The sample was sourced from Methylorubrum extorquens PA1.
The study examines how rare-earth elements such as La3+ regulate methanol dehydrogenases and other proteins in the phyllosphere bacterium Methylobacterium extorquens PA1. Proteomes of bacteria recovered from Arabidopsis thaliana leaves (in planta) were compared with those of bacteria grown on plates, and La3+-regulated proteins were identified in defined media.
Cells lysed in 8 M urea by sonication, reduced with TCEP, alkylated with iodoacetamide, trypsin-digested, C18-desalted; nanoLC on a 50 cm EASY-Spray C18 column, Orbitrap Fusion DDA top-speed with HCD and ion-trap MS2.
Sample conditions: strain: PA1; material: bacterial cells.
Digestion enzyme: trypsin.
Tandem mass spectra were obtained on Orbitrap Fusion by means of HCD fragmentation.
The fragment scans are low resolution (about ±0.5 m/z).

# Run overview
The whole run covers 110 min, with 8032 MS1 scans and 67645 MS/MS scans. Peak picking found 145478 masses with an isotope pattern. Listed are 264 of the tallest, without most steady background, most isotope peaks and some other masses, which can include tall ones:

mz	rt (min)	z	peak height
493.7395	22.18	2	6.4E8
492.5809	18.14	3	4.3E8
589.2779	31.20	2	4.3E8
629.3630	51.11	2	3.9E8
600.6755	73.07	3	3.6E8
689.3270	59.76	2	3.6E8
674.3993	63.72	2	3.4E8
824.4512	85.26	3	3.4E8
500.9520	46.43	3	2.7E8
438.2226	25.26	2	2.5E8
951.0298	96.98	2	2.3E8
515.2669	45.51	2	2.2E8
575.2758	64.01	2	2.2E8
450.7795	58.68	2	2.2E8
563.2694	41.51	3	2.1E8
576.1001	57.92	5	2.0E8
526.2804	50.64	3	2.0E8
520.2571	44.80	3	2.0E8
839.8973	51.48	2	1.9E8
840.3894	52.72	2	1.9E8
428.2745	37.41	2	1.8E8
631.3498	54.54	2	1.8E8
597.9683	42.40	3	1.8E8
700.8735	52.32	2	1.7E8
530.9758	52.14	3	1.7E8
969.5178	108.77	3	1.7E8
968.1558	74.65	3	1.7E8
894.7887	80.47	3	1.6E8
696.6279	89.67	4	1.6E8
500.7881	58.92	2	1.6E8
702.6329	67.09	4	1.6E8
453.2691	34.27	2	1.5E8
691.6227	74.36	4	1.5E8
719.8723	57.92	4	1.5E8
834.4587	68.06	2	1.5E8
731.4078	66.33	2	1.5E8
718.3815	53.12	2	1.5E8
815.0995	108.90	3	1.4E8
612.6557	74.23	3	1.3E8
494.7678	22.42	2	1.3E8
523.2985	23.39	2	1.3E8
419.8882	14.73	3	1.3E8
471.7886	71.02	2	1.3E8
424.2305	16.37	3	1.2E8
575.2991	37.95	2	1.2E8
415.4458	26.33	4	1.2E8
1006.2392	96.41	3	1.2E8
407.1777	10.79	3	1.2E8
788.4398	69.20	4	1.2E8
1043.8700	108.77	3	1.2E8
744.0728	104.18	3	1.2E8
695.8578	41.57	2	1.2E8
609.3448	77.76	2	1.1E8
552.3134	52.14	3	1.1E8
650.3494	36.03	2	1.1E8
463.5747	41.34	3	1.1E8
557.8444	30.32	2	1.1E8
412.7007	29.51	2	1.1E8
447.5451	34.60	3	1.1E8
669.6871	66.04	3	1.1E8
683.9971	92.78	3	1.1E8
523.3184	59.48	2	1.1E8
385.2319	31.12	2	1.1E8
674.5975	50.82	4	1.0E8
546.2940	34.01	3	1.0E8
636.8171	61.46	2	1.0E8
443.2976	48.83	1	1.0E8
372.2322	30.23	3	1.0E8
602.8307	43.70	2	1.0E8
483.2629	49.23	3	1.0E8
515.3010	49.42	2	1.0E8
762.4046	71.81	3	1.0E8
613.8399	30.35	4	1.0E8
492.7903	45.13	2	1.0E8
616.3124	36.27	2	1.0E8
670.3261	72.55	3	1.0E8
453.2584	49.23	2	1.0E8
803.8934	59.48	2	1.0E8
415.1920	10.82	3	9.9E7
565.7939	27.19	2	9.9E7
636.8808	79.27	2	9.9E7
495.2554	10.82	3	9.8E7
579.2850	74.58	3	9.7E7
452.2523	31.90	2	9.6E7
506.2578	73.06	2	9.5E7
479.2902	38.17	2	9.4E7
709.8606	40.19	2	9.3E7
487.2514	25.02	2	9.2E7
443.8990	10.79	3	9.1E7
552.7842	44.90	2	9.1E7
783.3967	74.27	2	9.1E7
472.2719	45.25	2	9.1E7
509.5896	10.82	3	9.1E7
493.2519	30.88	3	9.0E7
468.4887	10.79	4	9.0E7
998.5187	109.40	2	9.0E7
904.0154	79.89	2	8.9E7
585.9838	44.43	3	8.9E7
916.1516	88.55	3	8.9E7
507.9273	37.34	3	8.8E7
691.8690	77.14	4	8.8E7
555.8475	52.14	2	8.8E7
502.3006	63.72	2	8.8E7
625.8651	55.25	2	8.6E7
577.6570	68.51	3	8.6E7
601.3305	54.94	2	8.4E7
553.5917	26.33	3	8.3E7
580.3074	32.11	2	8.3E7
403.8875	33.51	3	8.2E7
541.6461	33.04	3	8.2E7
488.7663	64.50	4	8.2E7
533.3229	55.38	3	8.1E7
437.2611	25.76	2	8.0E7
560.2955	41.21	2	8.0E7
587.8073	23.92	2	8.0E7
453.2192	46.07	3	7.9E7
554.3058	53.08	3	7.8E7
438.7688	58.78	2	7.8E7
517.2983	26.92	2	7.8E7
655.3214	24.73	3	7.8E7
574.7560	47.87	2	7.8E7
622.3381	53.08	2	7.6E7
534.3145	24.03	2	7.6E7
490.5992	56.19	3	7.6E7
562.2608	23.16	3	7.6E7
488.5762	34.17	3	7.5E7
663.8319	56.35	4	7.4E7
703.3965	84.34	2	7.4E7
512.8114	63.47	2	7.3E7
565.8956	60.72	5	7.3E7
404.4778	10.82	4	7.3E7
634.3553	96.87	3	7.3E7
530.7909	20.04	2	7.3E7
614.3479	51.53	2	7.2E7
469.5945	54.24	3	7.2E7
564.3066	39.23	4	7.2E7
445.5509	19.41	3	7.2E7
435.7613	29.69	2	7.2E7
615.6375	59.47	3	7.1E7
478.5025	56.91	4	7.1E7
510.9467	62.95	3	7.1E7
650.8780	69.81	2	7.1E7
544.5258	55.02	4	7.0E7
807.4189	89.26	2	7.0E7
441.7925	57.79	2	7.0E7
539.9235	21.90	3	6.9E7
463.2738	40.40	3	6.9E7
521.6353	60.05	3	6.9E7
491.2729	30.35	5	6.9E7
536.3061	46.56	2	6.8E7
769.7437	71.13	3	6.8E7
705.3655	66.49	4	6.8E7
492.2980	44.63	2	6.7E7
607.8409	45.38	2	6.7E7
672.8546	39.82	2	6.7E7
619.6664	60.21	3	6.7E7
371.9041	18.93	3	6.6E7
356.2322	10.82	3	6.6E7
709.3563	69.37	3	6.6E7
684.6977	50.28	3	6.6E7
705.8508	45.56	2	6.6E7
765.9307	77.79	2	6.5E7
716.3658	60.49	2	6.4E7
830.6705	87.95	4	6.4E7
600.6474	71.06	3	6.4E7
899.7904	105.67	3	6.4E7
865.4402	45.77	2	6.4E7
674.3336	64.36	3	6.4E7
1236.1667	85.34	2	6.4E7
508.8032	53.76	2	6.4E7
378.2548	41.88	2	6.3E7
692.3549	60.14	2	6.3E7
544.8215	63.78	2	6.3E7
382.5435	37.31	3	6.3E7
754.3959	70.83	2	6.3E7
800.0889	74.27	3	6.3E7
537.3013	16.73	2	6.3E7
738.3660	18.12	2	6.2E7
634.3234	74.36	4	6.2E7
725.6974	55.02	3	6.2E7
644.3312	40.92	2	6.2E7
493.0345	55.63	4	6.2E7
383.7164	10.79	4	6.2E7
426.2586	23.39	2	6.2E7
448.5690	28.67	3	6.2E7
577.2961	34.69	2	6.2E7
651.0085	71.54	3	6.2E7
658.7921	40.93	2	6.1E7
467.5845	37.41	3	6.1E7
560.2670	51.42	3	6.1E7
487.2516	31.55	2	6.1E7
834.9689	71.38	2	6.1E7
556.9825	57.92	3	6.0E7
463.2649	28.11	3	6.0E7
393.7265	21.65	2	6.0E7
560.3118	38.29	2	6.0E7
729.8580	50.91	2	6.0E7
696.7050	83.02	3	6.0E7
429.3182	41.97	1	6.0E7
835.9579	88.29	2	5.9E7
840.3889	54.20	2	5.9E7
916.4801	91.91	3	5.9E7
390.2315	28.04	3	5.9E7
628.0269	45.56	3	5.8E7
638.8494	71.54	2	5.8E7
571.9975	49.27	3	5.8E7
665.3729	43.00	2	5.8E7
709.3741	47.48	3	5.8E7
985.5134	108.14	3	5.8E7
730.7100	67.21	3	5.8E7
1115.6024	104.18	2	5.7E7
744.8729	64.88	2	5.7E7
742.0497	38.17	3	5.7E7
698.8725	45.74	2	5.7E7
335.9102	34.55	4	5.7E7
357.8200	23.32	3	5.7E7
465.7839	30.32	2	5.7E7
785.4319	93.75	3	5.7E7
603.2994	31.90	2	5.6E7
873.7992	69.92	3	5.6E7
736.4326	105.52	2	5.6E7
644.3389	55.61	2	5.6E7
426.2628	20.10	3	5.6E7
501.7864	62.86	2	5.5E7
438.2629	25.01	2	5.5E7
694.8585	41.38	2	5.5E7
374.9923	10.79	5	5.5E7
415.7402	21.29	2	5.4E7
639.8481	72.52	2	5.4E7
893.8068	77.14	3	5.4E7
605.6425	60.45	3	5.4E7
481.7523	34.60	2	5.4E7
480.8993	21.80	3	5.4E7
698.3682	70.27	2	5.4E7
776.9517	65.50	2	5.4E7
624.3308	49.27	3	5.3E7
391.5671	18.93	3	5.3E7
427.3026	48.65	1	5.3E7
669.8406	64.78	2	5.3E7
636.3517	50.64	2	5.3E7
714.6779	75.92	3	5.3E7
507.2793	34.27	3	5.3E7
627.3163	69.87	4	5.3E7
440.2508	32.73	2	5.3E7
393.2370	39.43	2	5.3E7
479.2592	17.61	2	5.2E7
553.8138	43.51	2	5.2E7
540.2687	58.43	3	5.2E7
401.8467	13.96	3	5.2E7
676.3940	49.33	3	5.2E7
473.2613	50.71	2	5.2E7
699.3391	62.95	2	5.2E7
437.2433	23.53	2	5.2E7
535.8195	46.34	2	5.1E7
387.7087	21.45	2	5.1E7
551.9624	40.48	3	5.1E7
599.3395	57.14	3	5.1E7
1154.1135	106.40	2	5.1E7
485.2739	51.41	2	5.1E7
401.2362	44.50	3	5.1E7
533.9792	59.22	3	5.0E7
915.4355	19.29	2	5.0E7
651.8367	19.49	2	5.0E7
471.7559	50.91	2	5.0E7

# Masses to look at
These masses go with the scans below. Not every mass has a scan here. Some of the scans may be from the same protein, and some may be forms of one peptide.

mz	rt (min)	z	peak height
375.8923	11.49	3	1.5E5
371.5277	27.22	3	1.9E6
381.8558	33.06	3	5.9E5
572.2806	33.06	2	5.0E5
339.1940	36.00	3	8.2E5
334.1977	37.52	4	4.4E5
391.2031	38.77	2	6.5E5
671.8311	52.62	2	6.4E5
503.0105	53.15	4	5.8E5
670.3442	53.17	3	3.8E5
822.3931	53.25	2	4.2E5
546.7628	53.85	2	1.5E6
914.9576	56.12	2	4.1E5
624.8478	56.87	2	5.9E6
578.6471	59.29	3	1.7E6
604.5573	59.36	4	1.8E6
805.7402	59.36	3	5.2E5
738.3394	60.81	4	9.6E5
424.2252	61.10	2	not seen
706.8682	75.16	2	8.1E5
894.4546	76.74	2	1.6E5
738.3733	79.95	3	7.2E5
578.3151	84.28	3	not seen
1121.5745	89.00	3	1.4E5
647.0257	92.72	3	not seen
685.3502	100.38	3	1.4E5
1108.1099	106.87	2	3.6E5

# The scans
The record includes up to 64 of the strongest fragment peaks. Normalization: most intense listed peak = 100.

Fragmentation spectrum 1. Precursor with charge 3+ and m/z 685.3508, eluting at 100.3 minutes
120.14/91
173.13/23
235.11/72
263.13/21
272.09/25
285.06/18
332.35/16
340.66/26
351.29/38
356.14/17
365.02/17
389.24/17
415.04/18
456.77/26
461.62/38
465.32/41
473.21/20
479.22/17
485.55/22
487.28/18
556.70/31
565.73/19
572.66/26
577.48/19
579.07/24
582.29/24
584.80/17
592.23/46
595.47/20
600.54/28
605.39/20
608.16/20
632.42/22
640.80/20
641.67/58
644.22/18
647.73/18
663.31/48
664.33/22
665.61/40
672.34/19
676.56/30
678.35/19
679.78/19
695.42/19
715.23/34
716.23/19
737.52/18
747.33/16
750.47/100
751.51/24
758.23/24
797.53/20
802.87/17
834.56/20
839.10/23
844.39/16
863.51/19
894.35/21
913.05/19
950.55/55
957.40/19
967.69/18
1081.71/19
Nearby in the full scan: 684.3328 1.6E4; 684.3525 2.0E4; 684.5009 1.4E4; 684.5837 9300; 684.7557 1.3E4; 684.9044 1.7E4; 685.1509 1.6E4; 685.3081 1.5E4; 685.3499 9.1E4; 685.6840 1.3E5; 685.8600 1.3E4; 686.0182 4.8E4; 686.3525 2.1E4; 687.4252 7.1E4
Peak labels: 120.14 (immonium F); 235.11 (a2); 263.13 (b2); 332.35 (y6^2 or a3); 351.29 (y3); 479.22 (y4); 592.23 (y5); 663.31 (y6); 664.33 (y6+i); 750.47 (y7); 751.51 (y7+i); 844.39 (b7); 863.51 (y8); 950.55 (y9); 957.40 (b8)
Peptide call: DFPNQQNLFSISAIQFGK
Assignment confidence: 99%
Source protein: D-alanyl-D-alanine carboxypeptidase (KEC54_06915, A0AAX3WMM3, Methylorubrum extorquens)

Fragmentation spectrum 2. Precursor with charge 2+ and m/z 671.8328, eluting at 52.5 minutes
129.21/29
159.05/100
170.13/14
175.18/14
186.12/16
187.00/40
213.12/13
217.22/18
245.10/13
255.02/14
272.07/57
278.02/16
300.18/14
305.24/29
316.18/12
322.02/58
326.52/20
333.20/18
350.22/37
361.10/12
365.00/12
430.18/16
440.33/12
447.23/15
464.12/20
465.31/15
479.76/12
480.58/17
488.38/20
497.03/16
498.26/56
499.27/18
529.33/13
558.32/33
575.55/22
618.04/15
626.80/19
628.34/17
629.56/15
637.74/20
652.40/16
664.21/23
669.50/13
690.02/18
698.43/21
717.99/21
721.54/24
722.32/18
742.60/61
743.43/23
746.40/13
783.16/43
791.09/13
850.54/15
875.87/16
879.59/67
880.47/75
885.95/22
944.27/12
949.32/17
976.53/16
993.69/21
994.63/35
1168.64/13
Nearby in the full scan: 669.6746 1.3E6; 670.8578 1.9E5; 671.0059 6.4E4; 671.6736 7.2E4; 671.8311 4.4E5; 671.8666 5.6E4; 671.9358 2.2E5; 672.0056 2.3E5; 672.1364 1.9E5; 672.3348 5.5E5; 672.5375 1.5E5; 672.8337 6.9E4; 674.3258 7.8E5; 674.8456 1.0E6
Peak labels: 175.18 (y1); 272.07 (y2); 322.02 (a2); 350.22 (b2); 440.33 (y8^2); 447.23 (b3-NH3); 464.12 (b3); 498.26 (y4); 499.27 (y4+i); 879.59 (y8); 976.53 (y9-NH3); 993.69 (y9); 1168.64 (b10)
Peptide call: WYNPNGLPEPR
Assignment confidence: 95%
Source protein: D-alanyl-D-alanine carboxypeptidase (KEC54_06915, A0AAX3WMM3, Methylorubrum extorquens)

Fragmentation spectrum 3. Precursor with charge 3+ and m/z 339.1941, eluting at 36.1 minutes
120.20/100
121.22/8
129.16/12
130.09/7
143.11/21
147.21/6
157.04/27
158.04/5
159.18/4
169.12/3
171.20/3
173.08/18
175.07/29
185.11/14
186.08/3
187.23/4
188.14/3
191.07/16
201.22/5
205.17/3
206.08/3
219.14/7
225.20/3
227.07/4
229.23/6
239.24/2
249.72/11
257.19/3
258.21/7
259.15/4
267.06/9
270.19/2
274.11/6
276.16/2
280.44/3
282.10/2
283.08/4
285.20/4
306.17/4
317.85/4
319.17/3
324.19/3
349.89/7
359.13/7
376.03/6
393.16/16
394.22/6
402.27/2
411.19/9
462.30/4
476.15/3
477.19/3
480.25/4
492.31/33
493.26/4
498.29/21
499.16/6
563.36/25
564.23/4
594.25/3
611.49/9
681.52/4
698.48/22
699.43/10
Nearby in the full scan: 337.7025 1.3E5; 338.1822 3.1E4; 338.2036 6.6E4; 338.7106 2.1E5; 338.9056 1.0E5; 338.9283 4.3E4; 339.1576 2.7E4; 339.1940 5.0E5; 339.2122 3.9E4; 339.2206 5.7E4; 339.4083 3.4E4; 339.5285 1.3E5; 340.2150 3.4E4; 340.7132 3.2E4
Peak labels: 120.20 (immonium F); 157.04 (y1-H2O); 175.07 (y1); 191.07 (a2); 219.14 (b2); 249.72 (y4^2); 274.11 (y2); 393.16 (y3-H2O); 411.19 (y3); 498.29 (y4); 499.16 (y4+i); 611.49 (y5); 698.48 (y6); 699.43 (y6+i)
Peptide call: FAVSLSHVR
Assignment confidence: 98%
Source protein: MarR family transcriptional regulator (KEC54_02980, A0AAX3WJJ0, Methylorubrum extorquens)

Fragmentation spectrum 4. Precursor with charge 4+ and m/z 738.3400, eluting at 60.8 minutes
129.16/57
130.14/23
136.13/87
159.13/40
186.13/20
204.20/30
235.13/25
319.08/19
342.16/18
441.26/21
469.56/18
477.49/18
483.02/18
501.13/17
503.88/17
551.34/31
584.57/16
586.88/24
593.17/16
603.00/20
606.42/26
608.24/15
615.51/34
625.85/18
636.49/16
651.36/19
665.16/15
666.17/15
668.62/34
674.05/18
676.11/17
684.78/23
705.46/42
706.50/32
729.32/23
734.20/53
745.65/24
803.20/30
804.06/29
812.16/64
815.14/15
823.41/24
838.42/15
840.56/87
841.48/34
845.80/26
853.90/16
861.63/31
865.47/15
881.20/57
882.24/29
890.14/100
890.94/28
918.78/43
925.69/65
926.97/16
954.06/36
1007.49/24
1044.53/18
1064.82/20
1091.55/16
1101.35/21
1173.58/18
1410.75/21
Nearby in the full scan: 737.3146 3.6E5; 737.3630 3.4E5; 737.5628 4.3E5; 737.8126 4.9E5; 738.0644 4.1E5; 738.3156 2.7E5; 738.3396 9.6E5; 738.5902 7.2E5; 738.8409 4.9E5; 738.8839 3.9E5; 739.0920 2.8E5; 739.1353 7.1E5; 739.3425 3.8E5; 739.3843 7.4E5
Peak labels: nothing assigned
Peptide call: unassigned

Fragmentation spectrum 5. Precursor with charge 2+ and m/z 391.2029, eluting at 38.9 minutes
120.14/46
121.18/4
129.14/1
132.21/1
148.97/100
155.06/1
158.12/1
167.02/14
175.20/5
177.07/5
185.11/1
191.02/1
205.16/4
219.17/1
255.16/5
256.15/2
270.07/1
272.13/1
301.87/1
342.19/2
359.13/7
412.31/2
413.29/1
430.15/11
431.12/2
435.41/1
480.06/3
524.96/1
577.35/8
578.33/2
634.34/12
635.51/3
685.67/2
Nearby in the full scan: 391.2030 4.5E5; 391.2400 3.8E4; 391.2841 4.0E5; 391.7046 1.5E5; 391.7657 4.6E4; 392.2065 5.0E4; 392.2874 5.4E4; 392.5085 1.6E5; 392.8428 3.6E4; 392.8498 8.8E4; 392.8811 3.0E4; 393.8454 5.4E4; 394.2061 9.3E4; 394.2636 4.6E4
Peak labels: 175.20 (y1); 177.07 (a2); 205.16 (b2); 255.16 (y2-NH3); 359.13 (y3); 412.31 (y4-H2O); 430.15 (y4); 431.12 (y4+i); 577.35 (y5); 578.33 (y5+i); 634.34 (y6); 635.51 (y6+i)
Peptide call: FGFASPR
Assignment confidence: 98%
Source protein: MarR family transcriptional regulator (KEC54_02980, A0AAX3WJJ0, Methylorubrum extorquens)

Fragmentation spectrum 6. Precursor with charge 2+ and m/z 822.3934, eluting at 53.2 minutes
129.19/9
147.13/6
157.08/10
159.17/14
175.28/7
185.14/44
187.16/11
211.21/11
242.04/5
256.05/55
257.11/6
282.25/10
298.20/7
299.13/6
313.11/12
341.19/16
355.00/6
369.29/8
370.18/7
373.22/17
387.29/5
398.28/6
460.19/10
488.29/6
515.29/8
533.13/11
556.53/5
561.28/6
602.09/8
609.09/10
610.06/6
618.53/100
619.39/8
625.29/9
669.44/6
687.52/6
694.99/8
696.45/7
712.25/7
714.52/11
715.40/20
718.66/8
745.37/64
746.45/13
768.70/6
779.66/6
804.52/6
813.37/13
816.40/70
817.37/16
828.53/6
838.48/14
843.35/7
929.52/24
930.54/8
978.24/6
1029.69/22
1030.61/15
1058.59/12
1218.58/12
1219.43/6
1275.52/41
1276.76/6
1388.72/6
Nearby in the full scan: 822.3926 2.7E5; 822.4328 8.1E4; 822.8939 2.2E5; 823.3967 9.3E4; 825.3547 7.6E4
Peak labels: 129.19 (y1-H2O); 147.13 (y1); 157.08 (a2); 185.14 (b2); 256.05 (b3); 369.29 (b4); 373.22 (y3); 398.28 (a5); 515.29 (y4-H2O); 694.99 (y12^2); 715.40 (b7); 745.37 (y6); 746.45 (y6+i); 813.37 (precursor-H2O^2); 816.40 (y7); 817.37 (y7+i); 828.53 (b8); 929.52 (y8); 930.54 (y8+i); 1058.59 (y9); 1218.58 (y10); 1219.43 (y10+i); 1275.52 (y11); 1388.72 (y12)
Peptide call: IAALGC(cam)EIAPDC(cam)PEK
Assignment confidence: 99%
Source protein: Putative nitrate transport protein (Mchl_4960, B7KTA5, Methylorubrum extorquens)

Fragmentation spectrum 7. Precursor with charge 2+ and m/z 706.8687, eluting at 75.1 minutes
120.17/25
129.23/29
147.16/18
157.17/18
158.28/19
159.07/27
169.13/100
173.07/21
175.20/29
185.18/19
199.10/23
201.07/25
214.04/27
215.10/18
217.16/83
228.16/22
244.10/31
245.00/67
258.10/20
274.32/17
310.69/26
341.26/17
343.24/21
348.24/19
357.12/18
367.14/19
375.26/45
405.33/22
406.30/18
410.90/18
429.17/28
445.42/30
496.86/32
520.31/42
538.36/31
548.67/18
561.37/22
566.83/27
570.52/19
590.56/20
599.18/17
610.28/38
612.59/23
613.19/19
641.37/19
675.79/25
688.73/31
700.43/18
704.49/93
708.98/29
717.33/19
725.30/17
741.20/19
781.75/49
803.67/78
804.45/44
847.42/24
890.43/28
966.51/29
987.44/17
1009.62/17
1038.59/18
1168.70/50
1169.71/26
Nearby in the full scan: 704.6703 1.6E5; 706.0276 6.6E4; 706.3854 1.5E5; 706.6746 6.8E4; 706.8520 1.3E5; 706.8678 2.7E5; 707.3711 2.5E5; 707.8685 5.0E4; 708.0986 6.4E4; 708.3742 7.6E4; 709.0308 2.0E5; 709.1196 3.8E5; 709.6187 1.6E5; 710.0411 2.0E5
Peak labels: 157.17 (y1-H2O); 175.20 (y1); 217.16 (a2); 245.00 (b2); 274.32 (y2); 405.33 (y3); 429.17 (b4-H2O); 520.31 (y4); 610.28 (b5); 704.49 (y6); 803.67 (y7); 966.51 (y8); 1168.70 (y10); 1169.71 (y10+i)
Peptide call: LMTTYVALDMVR
Assignment confidence: 99%
Source protein: D-alanyl-D-alanine carboxypeptidase (KEC54_06915, A0AAX3WMM3, Methylorubrum extorquens)

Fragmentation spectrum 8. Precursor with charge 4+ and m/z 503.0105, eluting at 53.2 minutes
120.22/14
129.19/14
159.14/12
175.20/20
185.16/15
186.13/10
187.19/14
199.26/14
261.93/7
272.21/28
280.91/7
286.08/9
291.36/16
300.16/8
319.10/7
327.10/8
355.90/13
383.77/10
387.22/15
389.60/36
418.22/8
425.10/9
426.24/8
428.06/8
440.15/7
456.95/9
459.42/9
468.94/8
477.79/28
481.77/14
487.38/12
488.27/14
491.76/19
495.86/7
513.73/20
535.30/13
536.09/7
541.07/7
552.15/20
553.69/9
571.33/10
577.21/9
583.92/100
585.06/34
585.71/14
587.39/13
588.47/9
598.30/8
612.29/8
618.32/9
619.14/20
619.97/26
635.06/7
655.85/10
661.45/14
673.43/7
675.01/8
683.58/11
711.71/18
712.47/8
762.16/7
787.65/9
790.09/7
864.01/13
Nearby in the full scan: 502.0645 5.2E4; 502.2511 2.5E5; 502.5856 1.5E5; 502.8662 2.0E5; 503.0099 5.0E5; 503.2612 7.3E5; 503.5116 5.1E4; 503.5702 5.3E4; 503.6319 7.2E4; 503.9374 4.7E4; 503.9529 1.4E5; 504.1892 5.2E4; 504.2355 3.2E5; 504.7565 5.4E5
Peak labels: 120.22 (immonium F); 175.20 (y1); 199.26 (a2); 291.36 (y4^2); 355.90 (y5^2); 389.60 (y9^3); 477.79 (y7^2); 488.27 (b4); 535.30 (y8^2); 583.92 (y9^2); 587.39 (b5); 683.58 (y11^2)
Peptide call: LLFNVGQAPDEDEIRHR
Assignment confidence: 99%
Source protein: Transcriptional regulator, TetR family (Mchl_4471, B7KND0, Methylorubrum extorquens)

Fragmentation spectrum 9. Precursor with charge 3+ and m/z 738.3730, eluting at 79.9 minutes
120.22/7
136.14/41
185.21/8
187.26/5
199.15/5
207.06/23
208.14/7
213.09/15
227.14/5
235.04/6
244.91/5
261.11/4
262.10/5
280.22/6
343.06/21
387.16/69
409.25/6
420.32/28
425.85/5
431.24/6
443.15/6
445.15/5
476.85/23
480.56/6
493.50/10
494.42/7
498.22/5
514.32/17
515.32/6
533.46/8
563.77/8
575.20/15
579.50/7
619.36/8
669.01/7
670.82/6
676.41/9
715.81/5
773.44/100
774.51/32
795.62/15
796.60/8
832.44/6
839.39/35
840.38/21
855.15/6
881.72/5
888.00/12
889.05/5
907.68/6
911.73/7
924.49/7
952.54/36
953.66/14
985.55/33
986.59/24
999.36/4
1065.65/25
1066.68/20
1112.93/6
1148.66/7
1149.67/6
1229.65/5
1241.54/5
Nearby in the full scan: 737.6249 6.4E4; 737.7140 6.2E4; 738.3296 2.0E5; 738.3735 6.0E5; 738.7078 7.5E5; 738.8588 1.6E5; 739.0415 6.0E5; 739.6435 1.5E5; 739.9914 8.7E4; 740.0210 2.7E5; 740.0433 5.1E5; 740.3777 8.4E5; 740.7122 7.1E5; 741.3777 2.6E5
Peak labels: 120.22 (immonium F); 136.14 (immonium Y); 262.10 (b3-H2O); 280.22 (b3); 343.06 (y3); 387.16 (y7^2); 420.32 (b8^2); 443.15 (b4); 476.85 (b9^2); 493.50 (y9^2); 514.32 (b5); 515.32 (b5+i); 533.46 (b10^2); 575.20 (y10^2); 619.36 (y5); 676.41 (y6); 773.44 (y7); 774.51 (y7+i); 839.39 (b8); 840.38 (b8+i); 924.49 (a9); 952.54 (b9); 953.66 (b9+i); 985.55 (y9); 986.59 (y9+i); 1065.65 (b10); 1066.68 (b10+i); 1148.66 (y10); 1149.67 (y10+i)
Peptide call: AAHYAPLDILYPDPGFEPAR
Assignment confidence: 99%
Source protein: MarR family transcriptional regulator (KEC54_02980, A0AAX3WJJ0, Methylorubrum extorquens)

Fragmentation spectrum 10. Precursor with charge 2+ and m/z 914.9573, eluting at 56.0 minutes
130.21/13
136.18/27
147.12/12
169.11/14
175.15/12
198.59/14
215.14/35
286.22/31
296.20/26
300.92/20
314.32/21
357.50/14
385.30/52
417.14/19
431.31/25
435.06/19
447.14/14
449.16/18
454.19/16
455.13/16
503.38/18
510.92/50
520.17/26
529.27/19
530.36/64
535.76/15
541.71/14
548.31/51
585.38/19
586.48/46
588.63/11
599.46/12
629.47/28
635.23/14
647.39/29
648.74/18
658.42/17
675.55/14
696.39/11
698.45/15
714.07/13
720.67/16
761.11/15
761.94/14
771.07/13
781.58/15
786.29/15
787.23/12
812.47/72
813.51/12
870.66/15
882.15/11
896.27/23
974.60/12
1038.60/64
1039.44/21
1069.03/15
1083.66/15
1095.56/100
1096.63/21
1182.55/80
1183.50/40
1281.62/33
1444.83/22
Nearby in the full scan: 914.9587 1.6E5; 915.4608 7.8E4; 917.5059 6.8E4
Peak labels: 136.18 (immonium Y); 175.15 (y1); 286.22 (a3); 296.20 (b3-H2O); 314.32 (b3); 385.30 (b4); 510.92 (y9-H2O^2); 530.36 (b5-H2O); 548.31 (b5); 586.48 (y5); 629.47 (b6-H2O); 647.39 (b6); 698.45 (y6-NH3); 714.07 (y13-H2O^2); 812.47 (y7); 813.51 (y7+i); 1038.60 (y9); 1039.44 (y9+i); 1095.56 (y10); 1182.55 (y11); 1183.50 (y11+i); 1281.62 (y12); 1444.83 (y13)
Peptide call: VTLAYVSGPEPEPDQAR
Assignment confidence: 99%
Source protein: Uncharacterized protein (TK0001_5772, A0A2N9AYC5, Methylorubrum extorquens)

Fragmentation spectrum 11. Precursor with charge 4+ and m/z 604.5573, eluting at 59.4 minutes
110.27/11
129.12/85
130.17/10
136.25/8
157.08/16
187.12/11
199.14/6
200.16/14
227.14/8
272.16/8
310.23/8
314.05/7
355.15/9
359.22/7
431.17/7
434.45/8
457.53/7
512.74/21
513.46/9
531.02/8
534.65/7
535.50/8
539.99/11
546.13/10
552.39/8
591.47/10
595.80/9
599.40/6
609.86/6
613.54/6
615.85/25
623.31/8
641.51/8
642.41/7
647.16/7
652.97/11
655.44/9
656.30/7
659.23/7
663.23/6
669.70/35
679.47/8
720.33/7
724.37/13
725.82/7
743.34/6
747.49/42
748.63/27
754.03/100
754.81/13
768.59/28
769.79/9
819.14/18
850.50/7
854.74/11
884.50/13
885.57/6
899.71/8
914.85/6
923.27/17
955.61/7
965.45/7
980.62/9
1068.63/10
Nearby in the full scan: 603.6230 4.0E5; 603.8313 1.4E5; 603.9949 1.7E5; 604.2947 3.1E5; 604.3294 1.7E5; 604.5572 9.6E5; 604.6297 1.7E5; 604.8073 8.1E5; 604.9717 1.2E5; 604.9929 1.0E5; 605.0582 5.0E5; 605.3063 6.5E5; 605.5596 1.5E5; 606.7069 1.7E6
Peak labels: 110.27 (immonium H); 129.12 (a2); 157.08 (b2); 512.74 (y14^3); 535.50 (y5); 591.47 (y11^2); 615.85 (y17^3); 655.44 (y12^2); 724.37 (b21^3); 747.49 (y7); 754.03 (y21^3); 768.59 (y14^2); 819.14 (y15^2); 854.74 (y16^2); 884.50 (y8); 885.57 (y8+i); 923.27 (y17^2); 955.61 (y9); 1068.63 (y10)
Peptide call: GVGEVEHATPEQILAHPDFAAAR
Assignment confidence: 99%
Source protein: MarR family transcriptional regulator (KEC54_02980, A0AAX3WJJ0, Methylorubrum extorquens)

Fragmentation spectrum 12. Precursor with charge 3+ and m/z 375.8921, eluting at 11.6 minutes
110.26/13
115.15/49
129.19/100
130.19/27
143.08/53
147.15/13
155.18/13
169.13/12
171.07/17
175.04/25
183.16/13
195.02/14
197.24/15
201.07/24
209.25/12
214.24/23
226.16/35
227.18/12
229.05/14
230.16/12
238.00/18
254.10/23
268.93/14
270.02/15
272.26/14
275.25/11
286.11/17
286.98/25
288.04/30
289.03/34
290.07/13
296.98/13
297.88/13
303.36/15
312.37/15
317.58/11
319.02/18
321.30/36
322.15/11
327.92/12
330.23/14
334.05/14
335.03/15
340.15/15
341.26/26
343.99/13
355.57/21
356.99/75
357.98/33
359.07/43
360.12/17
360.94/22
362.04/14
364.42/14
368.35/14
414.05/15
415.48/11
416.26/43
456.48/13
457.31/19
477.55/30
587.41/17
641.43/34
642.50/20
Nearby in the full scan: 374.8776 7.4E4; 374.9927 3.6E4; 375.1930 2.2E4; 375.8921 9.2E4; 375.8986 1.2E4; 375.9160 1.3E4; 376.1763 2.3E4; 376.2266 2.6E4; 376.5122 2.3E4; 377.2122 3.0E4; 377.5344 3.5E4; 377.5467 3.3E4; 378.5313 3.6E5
Peak labels: 115.15 (a2); 129.19 (y1-H2O); 143.08 (b2); 147.15 (y1); 214.24 (b3); 319.02 (y3); 321.30 (y6^2); 356.99 (y7^2); 416.26 (y4); 641.43 (y6)
Peptide call: AAAVTAPKPATK
Assignment confidence: 99%
Source protein: D-alanyl-D-alanine carboxypeptidase (KEC54_06915, A0AAX3WMM3, Methylorubrum extorquens)

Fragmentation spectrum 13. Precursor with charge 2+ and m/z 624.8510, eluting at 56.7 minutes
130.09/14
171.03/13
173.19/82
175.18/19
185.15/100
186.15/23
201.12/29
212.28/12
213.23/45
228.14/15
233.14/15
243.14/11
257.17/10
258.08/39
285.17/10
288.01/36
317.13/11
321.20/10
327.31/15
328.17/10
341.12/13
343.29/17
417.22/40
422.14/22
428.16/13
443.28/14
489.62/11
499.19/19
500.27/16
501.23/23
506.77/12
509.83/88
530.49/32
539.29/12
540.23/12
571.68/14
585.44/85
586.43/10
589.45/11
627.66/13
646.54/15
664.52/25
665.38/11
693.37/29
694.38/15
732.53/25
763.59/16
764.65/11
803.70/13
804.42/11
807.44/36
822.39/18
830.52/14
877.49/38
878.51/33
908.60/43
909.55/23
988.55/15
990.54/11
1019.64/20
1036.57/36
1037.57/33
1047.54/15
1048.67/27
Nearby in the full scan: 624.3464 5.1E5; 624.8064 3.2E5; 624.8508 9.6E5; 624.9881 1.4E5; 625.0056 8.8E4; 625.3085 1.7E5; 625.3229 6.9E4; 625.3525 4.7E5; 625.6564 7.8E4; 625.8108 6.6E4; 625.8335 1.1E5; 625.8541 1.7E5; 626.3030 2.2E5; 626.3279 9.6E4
Peak labels: 175.18 (y1); 185.15 (a2); 213.23 (b2); 341.12 (b3); 417.22 (y3); 530.49 (y4); 539.29 (b5-NH3); 693.37 (y5); 694.38 (y5+i); 807.44 (y6); 908.60 (y7); 909.55 (y7+i); 1036.57 (y8)
Peptide call: LVQTNYLELR
Assignment confidence: 99%
Source protein: MarR family transcriptional regulator (KEC54_02980, A0AAX3WJJ0, Methylorubrum extorquens)

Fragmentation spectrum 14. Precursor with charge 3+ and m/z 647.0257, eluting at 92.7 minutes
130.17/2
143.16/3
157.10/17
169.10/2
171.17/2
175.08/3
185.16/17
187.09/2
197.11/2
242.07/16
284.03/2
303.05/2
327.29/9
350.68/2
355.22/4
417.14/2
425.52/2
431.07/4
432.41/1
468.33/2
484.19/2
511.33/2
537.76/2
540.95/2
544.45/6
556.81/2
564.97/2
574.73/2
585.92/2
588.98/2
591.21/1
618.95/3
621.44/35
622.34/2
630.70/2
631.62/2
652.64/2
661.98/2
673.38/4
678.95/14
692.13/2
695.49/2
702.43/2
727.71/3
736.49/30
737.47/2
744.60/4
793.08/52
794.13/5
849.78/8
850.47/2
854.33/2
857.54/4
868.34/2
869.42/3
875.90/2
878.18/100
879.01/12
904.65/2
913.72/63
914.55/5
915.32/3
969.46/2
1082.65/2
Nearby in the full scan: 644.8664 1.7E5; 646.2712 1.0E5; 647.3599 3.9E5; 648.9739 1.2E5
Peak labels: 157.10 (a2 or y1-H2O); 175.08 (y1); 185.16 (b2); 242.07 (b3); 303.05 (y3); 327.29 (a4); 355.22 (b4); 431.07 (y4); 484.19 (b9^2); 544.45 (y5); 564.97 (y10^2); 585.92 (y16^3); 621.44 (y11^2); 673.38 (y6); 678.95 (y12^2); 736.49 (y13^2); 744.60 (y7); 793.08 (y14^2); 849.78 (y15^2); 857.54 (y8); 878.18 (y16^2); 913.72 (y17^2)
Peptide call: IAGLIDDLRDLAEIQAGR
Assignment confidence: 99%
Source protein: histidine kinase (TK0001_3326, A0A2N9ARG5, Methylorubrum extorquens)

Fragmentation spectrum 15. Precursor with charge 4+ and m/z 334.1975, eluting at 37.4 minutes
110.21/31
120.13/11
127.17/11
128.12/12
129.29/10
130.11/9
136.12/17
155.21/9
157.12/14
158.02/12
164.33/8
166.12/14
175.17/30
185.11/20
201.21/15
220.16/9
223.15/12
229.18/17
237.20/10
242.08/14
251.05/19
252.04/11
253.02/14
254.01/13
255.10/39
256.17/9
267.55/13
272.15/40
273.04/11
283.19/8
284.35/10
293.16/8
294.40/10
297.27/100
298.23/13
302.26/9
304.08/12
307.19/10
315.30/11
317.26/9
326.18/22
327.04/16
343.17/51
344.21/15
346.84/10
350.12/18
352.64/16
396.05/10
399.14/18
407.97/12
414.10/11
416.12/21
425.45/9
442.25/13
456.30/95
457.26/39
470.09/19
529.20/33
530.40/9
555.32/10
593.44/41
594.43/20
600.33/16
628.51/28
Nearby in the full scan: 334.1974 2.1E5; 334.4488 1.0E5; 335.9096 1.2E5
Peak labels: 110.21 (immonium H); 164.33 (b3^2); 175.17 (y1); 272.15 (y2); 297.27 (y5^2); 343.17 (y3); 346.84 (y6^2); 414.10 (b4); 456.30 (y4); 457.26 (y4+i); 529.20 (b5); 593.44 (y5); 594.43 (y5+i)
Peptide call: IRGSDLVHLAPR
Assignment confidence: 99%
Source protein: MarR family transcriptional regulator (KEC54_02980, A0AAX3WJJ0, Methylorubrum extorquens)

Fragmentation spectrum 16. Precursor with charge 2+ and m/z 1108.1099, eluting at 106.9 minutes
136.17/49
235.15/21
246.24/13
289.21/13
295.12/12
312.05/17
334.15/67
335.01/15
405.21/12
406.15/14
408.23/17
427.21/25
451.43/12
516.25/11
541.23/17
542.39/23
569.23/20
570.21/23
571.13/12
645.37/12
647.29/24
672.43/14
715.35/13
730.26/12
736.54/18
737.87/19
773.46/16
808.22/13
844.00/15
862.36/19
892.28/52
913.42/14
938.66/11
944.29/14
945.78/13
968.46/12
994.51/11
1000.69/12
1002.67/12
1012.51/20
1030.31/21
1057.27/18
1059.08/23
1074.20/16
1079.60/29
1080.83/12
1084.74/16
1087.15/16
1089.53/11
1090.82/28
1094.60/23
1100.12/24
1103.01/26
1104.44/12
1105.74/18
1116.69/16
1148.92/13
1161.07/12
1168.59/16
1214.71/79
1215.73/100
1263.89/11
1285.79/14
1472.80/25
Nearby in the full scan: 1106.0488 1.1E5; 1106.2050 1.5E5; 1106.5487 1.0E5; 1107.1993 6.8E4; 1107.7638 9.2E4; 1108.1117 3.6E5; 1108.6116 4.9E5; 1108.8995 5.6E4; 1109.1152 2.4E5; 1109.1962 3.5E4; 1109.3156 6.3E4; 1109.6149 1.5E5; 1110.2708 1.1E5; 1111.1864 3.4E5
Peak labels: 136.17 (immonium Y); 246.24 (y2); 334.15 (b3); 405.21 (a4); 736.54 (y15^2); 892.28 (y18^2); 1214.71 (y12); 1285.79 (y13)
Peptide call: LGYVPLTDAAPVIAAAELGFAR
Assignment confidence: 90%
Source protein: Putative nitrate transport protein (Mchl_4960, B7KTA5, Methylorubrum extorquens)

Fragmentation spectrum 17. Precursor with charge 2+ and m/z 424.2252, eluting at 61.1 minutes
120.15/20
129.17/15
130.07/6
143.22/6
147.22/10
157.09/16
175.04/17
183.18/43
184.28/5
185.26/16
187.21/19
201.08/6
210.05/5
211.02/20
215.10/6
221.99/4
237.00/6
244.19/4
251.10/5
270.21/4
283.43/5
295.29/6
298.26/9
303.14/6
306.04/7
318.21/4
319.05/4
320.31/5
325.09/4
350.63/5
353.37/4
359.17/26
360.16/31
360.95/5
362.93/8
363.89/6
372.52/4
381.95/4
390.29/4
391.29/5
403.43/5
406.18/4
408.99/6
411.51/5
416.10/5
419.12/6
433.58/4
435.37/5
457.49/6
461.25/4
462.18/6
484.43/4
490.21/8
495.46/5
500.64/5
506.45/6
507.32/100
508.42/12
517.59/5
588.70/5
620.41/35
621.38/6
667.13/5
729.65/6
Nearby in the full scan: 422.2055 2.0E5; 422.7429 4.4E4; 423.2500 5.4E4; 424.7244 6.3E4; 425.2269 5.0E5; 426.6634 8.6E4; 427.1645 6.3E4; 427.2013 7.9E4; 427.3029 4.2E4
Peak labels: nothing assigned
Peptide call: unknown

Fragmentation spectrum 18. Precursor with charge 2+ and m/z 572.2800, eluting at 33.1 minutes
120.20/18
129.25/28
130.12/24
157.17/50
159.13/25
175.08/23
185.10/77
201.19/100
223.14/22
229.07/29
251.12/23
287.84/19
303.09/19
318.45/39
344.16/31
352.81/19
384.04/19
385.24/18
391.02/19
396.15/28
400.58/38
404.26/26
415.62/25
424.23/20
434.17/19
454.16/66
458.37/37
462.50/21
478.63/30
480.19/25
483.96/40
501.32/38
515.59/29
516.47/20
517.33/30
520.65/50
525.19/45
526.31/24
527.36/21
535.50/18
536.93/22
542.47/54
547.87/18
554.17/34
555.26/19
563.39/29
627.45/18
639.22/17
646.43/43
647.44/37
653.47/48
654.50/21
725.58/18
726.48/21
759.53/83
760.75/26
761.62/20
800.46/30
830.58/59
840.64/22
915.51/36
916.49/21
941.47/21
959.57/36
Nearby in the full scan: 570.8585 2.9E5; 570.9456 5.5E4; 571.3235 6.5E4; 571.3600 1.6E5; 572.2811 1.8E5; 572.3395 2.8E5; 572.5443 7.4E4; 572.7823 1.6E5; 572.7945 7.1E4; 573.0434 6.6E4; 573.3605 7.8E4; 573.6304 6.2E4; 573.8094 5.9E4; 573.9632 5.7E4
Peak labels: 120.20 (immonium F); 157.17 (y1-H2O); 175.08 (y1); 201.19 (a2); 229.07 (b2); 344.16 (b3); 400.58 (y7^2); 454.16 (y4); 458.37 (y8^2); 525.19 (y5); 563.39 (precursor-H2O^2); 653.47 (y6); 654.50 (y6+i); 800.46 (y7); 915.51 (y8); 916.49 (y8+i)
Peptide call: DLDFQAAHAR
Assignment confidence: 99%
Source protein: MarR family transcriptional regulator (KEC54_02980, A0AAX3WJJ0, Methylorubrum extorquens)

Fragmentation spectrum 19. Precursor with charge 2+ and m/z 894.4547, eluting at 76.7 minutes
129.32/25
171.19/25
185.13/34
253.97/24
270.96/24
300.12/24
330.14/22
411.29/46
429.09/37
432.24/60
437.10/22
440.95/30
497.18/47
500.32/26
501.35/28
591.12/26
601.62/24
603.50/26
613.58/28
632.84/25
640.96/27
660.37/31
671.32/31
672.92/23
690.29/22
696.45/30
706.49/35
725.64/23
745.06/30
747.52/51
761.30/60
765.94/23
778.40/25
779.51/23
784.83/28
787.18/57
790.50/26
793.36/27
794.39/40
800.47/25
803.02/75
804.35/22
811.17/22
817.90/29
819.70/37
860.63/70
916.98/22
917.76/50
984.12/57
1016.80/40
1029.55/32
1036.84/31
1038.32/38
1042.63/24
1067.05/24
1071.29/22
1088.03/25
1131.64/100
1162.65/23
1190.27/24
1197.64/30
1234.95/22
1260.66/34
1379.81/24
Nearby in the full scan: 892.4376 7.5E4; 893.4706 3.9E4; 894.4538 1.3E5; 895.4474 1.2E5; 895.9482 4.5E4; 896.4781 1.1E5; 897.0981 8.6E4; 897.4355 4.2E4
Peak labels: 185.13 (a2); 300.12 (a3); 432.24 (y4); 500.32 (a5); 660.37 (y6); 761.30 (y7); 860.63 (y8); 1131.64 (y11); 1260.66 (y12)
Peptide call: VLDSLEDGVVTLDAEGR
Assignment confidence: 90%
Source protein: histidine kinase (TK0001_3326, A0A2N9ARG5, Methylorubrum extorquens)

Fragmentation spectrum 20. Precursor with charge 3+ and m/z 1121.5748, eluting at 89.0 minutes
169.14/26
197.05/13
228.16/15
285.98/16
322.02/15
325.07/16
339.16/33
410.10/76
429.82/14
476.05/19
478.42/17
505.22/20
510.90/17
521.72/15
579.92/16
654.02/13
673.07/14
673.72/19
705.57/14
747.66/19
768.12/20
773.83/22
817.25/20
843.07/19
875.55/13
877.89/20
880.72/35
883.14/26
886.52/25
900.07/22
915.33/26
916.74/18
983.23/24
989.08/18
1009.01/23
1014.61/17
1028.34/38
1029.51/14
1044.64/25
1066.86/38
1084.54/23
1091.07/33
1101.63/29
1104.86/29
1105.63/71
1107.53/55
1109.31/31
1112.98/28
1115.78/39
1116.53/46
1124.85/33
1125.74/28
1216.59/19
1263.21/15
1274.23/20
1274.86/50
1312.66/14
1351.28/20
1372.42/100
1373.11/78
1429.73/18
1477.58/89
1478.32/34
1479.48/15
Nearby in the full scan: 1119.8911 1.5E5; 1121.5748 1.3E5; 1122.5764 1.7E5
Peak labels: 169.14 (b2); 410.10 (b4); 817.25 (y15^2); 883.14 (y25^3); 915.33 (y26^3); 1009.01 (y19^2); 1028.34 (y29^3); 1124.85 (y22^2); 1274.23 (y24^2); 1372.42 (y26^2); 1477.58 (y28^2)
Peptide call: APLQPIPVWIGSSPTEGAMALAREEQEAQASK
Assignment confidence: 90%
Source protein: D-alanyl-D-alanine carboxypeptidase (KEC54_06915, A0AAX3WMM3, Methylorubrum extorquens)

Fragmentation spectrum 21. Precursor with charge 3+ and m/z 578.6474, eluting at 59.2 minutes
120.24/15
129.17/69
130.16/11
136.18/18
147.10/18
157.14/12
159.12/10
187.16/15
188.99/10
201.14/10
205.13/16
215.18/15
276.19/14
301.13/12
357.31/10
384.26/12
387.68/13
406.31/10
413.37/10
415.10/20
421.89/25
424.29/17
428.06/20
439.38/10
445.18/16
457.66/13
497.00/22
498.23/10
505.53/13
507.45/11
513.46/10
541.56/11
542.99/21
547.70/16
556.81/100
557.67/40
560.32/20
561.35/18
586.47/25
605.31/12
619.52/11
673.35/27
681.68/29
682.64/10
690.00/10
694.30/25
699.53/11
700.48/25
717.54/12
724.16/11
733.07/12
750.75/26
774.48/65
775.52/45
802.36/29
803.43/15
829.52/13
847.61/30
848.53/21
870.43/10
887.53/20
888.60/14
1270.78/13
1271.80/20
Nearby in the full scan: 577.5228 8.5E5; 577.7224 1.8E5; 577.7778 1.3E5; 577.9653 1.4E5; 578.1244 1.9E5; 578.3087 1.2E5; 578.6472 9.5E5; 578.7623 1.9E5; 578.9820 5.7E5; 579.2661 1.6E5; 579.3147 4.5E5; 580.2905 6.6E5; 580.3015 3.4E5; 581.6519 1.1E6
Peak labels: 120.24 (immonium F); 129.17 (y1-H2O); 147.10 (y1); 188.99 (b2); 424.29 (b8^2); 445.18 (y4); 560.32 (y5); 673.35 (y6); 774.48 (y7); 847.61 (b8); 848.53 (b8+i); 887.53 (y8); 888.60 (y8+i); 1270.78 (y12)
Peptide call: MGFKPGTQITLDNALK
Assignment confidence: 98%
Source protein: D-alanyl-D-alanine carboxypeptidase (KEC54_06915, A0AAX3WMM3, Methylorubrum extorquens)

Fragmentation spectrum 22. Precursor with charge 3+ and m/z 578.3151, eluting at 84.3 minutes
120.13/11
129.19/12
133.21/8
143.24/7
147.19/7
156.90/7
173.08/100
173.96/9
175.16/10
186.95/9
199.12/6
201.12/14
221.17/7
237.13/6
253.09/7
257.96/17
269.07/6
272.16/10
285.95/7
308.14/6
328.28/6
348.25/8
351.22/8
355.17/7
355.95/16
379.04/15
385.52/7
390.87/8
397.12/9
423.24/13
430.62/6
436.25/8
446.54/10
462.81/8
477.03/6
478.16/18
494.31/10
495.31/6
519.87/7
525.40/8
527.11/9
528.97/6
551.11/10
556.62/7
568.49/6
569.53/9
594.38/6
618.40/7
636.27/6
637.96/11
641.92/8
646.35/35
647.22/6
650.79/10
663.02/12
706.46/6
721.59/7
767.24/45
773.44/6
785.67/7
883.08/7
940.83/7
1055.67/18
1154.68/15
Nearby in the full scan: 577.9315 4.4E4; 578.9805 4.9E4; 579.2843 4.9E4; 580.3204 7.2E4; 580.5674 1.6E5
Peak labels: 120.13 (immonium F); 129.19 (y1-H2O); 147.19 (y1); 173.08 (a2); 201.12 (b2); 423.24 (y3); 494.31 (y4); 646.35 (y11^2); 706.46 (y6); 767.24 (y14^2); 1055.67 (y9); 1154.68 (y10)
Peptide call: SIGAIHVFDSIVAFEK
Assignment confidence: 99%
Source protein: Class I SAM-dependent methyltransferase (TK0001_0050, A0A2N9AHJ0, Methylorubrum extorquens)

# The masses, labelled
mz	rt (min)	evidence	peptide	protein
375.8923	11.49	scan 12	AAAVTAPKPATK	D-alanyl-D-alanine carboxypeptidase (A0AAX3WMM3)
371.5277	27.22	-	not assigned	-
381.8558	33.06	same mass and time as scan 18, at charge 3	DLDFQAAHAR	MarR family transcriptional regulator (A0AAX3WJJ0)
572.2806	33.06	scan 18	DLDFQAAHAR	MarR family transcriptional regulator (A0AAX3WJJ0)
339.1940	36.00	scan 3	FAVSLSHVR	MarR family transcriptional regulator (A0AAX3WJJ0)
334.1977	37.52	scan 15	IRGSDLVHLAPR	MarR family transcriptional regulator (A0AAX3WJJ0)
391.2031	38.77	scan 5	FGFASPR	MarR family transcriptional regulator (A0AAX3WJJ0)
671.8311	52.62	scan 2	WYNPNGLPEPR	D-alanyl-D-alanine carboxypeptidase (A0AAX3WMM3)
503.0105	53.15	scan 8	LLFNVGQAPDEDEIRHR	Transcriptional regulator, TetR family (B7KND0)
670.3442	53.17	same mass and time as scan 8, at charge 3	LLFNVGQAPDEDEIRHR	Transcriptional regulator, TetR family (B7KND0)
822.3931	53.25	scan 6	IAALGC(cam)EIAPDC(cam)PEK	Putative nitrate transport protein (B7KTA5)
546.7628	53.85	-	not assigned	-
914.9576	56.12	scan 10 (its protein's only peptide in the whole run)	VTLAYVSGPEPEPDQAR	Uncharacterized protein (A0A2N9AYC5) (rests on one peptide)
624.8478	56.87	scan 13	LVQTNYLELR	MarR family transcriptional regulator (A0AAX3WJJ0)
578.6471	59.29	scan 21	MGFKPGTQITLDNALK	D-alanyl-D-alanine carboxypeptidase (A0AAX3WMM3)
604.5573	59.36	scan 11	GVGEVEHATPEQILAHPDFAAAR	MarR family transcriptional regulator (A0AAX3WJJ0)
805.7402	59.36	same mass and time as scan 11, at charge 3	GVGEVEHATPEQILAHPDFAAAR	MarR family transcriptional regulator (A0AAX3WJJ0)
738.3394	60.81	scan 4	not assigned	-
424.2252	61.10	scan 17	not assigned	-
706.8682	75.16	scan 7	LMTTYVALDMVR	D-alanyl-D-alanine carboxypeptidase (A0AAX3WMM3)
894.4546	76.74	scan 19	VLDSLEDGVVTLDAEGR	histidine kinase (A0A2N9ARG5)
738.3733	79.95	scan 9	AAHYAPLDILYPDPGFEPAR	MarR family transcriptional regulator (A0AAX3WJJ0)
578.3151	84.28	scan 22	SIGAIHVFDSIVAFEK	Class I SAM-dependent methyltransferase (A0A2N9AHJ0)
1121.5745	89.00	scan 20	APLQPIPVWIGSSPTEGAMALAREEQEAQASK	D-alanyl-D-alanine carboxypeptidase (A0AAX3WMM3)
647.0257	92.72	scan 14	IAGLIDDLRDLAEIQAGR	histidine kinase (A0A2N9ARG5)
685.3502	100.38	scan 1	DFPNQQNLFSISAIQFGK	D-alanyl-D-alanine carboxypeptidase (A0AAX3WMM3)
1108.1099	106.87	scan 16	LGYVPLTDAAPVIAAAELGFAR	Putative nitrate transport protein (B7KTA5)

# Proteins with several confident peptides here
- Scans 1, 2, 7, 12, 20 and 21: 6 peptides of D-alanyl-D-alanine carboxypeptidase (KEC54_06915, A0AAX3WMM3, Methylorubrum extorquens). These scans cover residues 58-69, 93-108, 151-161, 179-196, 352-383 and 425-436 of its 501 residues.
- Scans 3, 5, 9, 11, 13, 15 and 18: 7 peptides of MarR family transcriptional regulator (KEC54_02980, A0AAX3WJJ0, Methylorubrum extorquens). These scans cover residues 9-31, 92-98, 107-116, 142-161, 164-173 and 220-240 of its 302 residues.
- Scans 6 and 16: 2 peptides of Putative nitrate transport protein (Mchl_4960, B7KTA5, Methylorubrum extorquens). These scans cover residues 5-26 and 197-211 of its 338 residues.
- Scans 14 and 19: 2 peptides of histidine kinase (TK0001_3326, A0A2N9ARG5, Methylorubrum extorquens). These scans cover residues 511-527 and 691-708 of its 864 residues.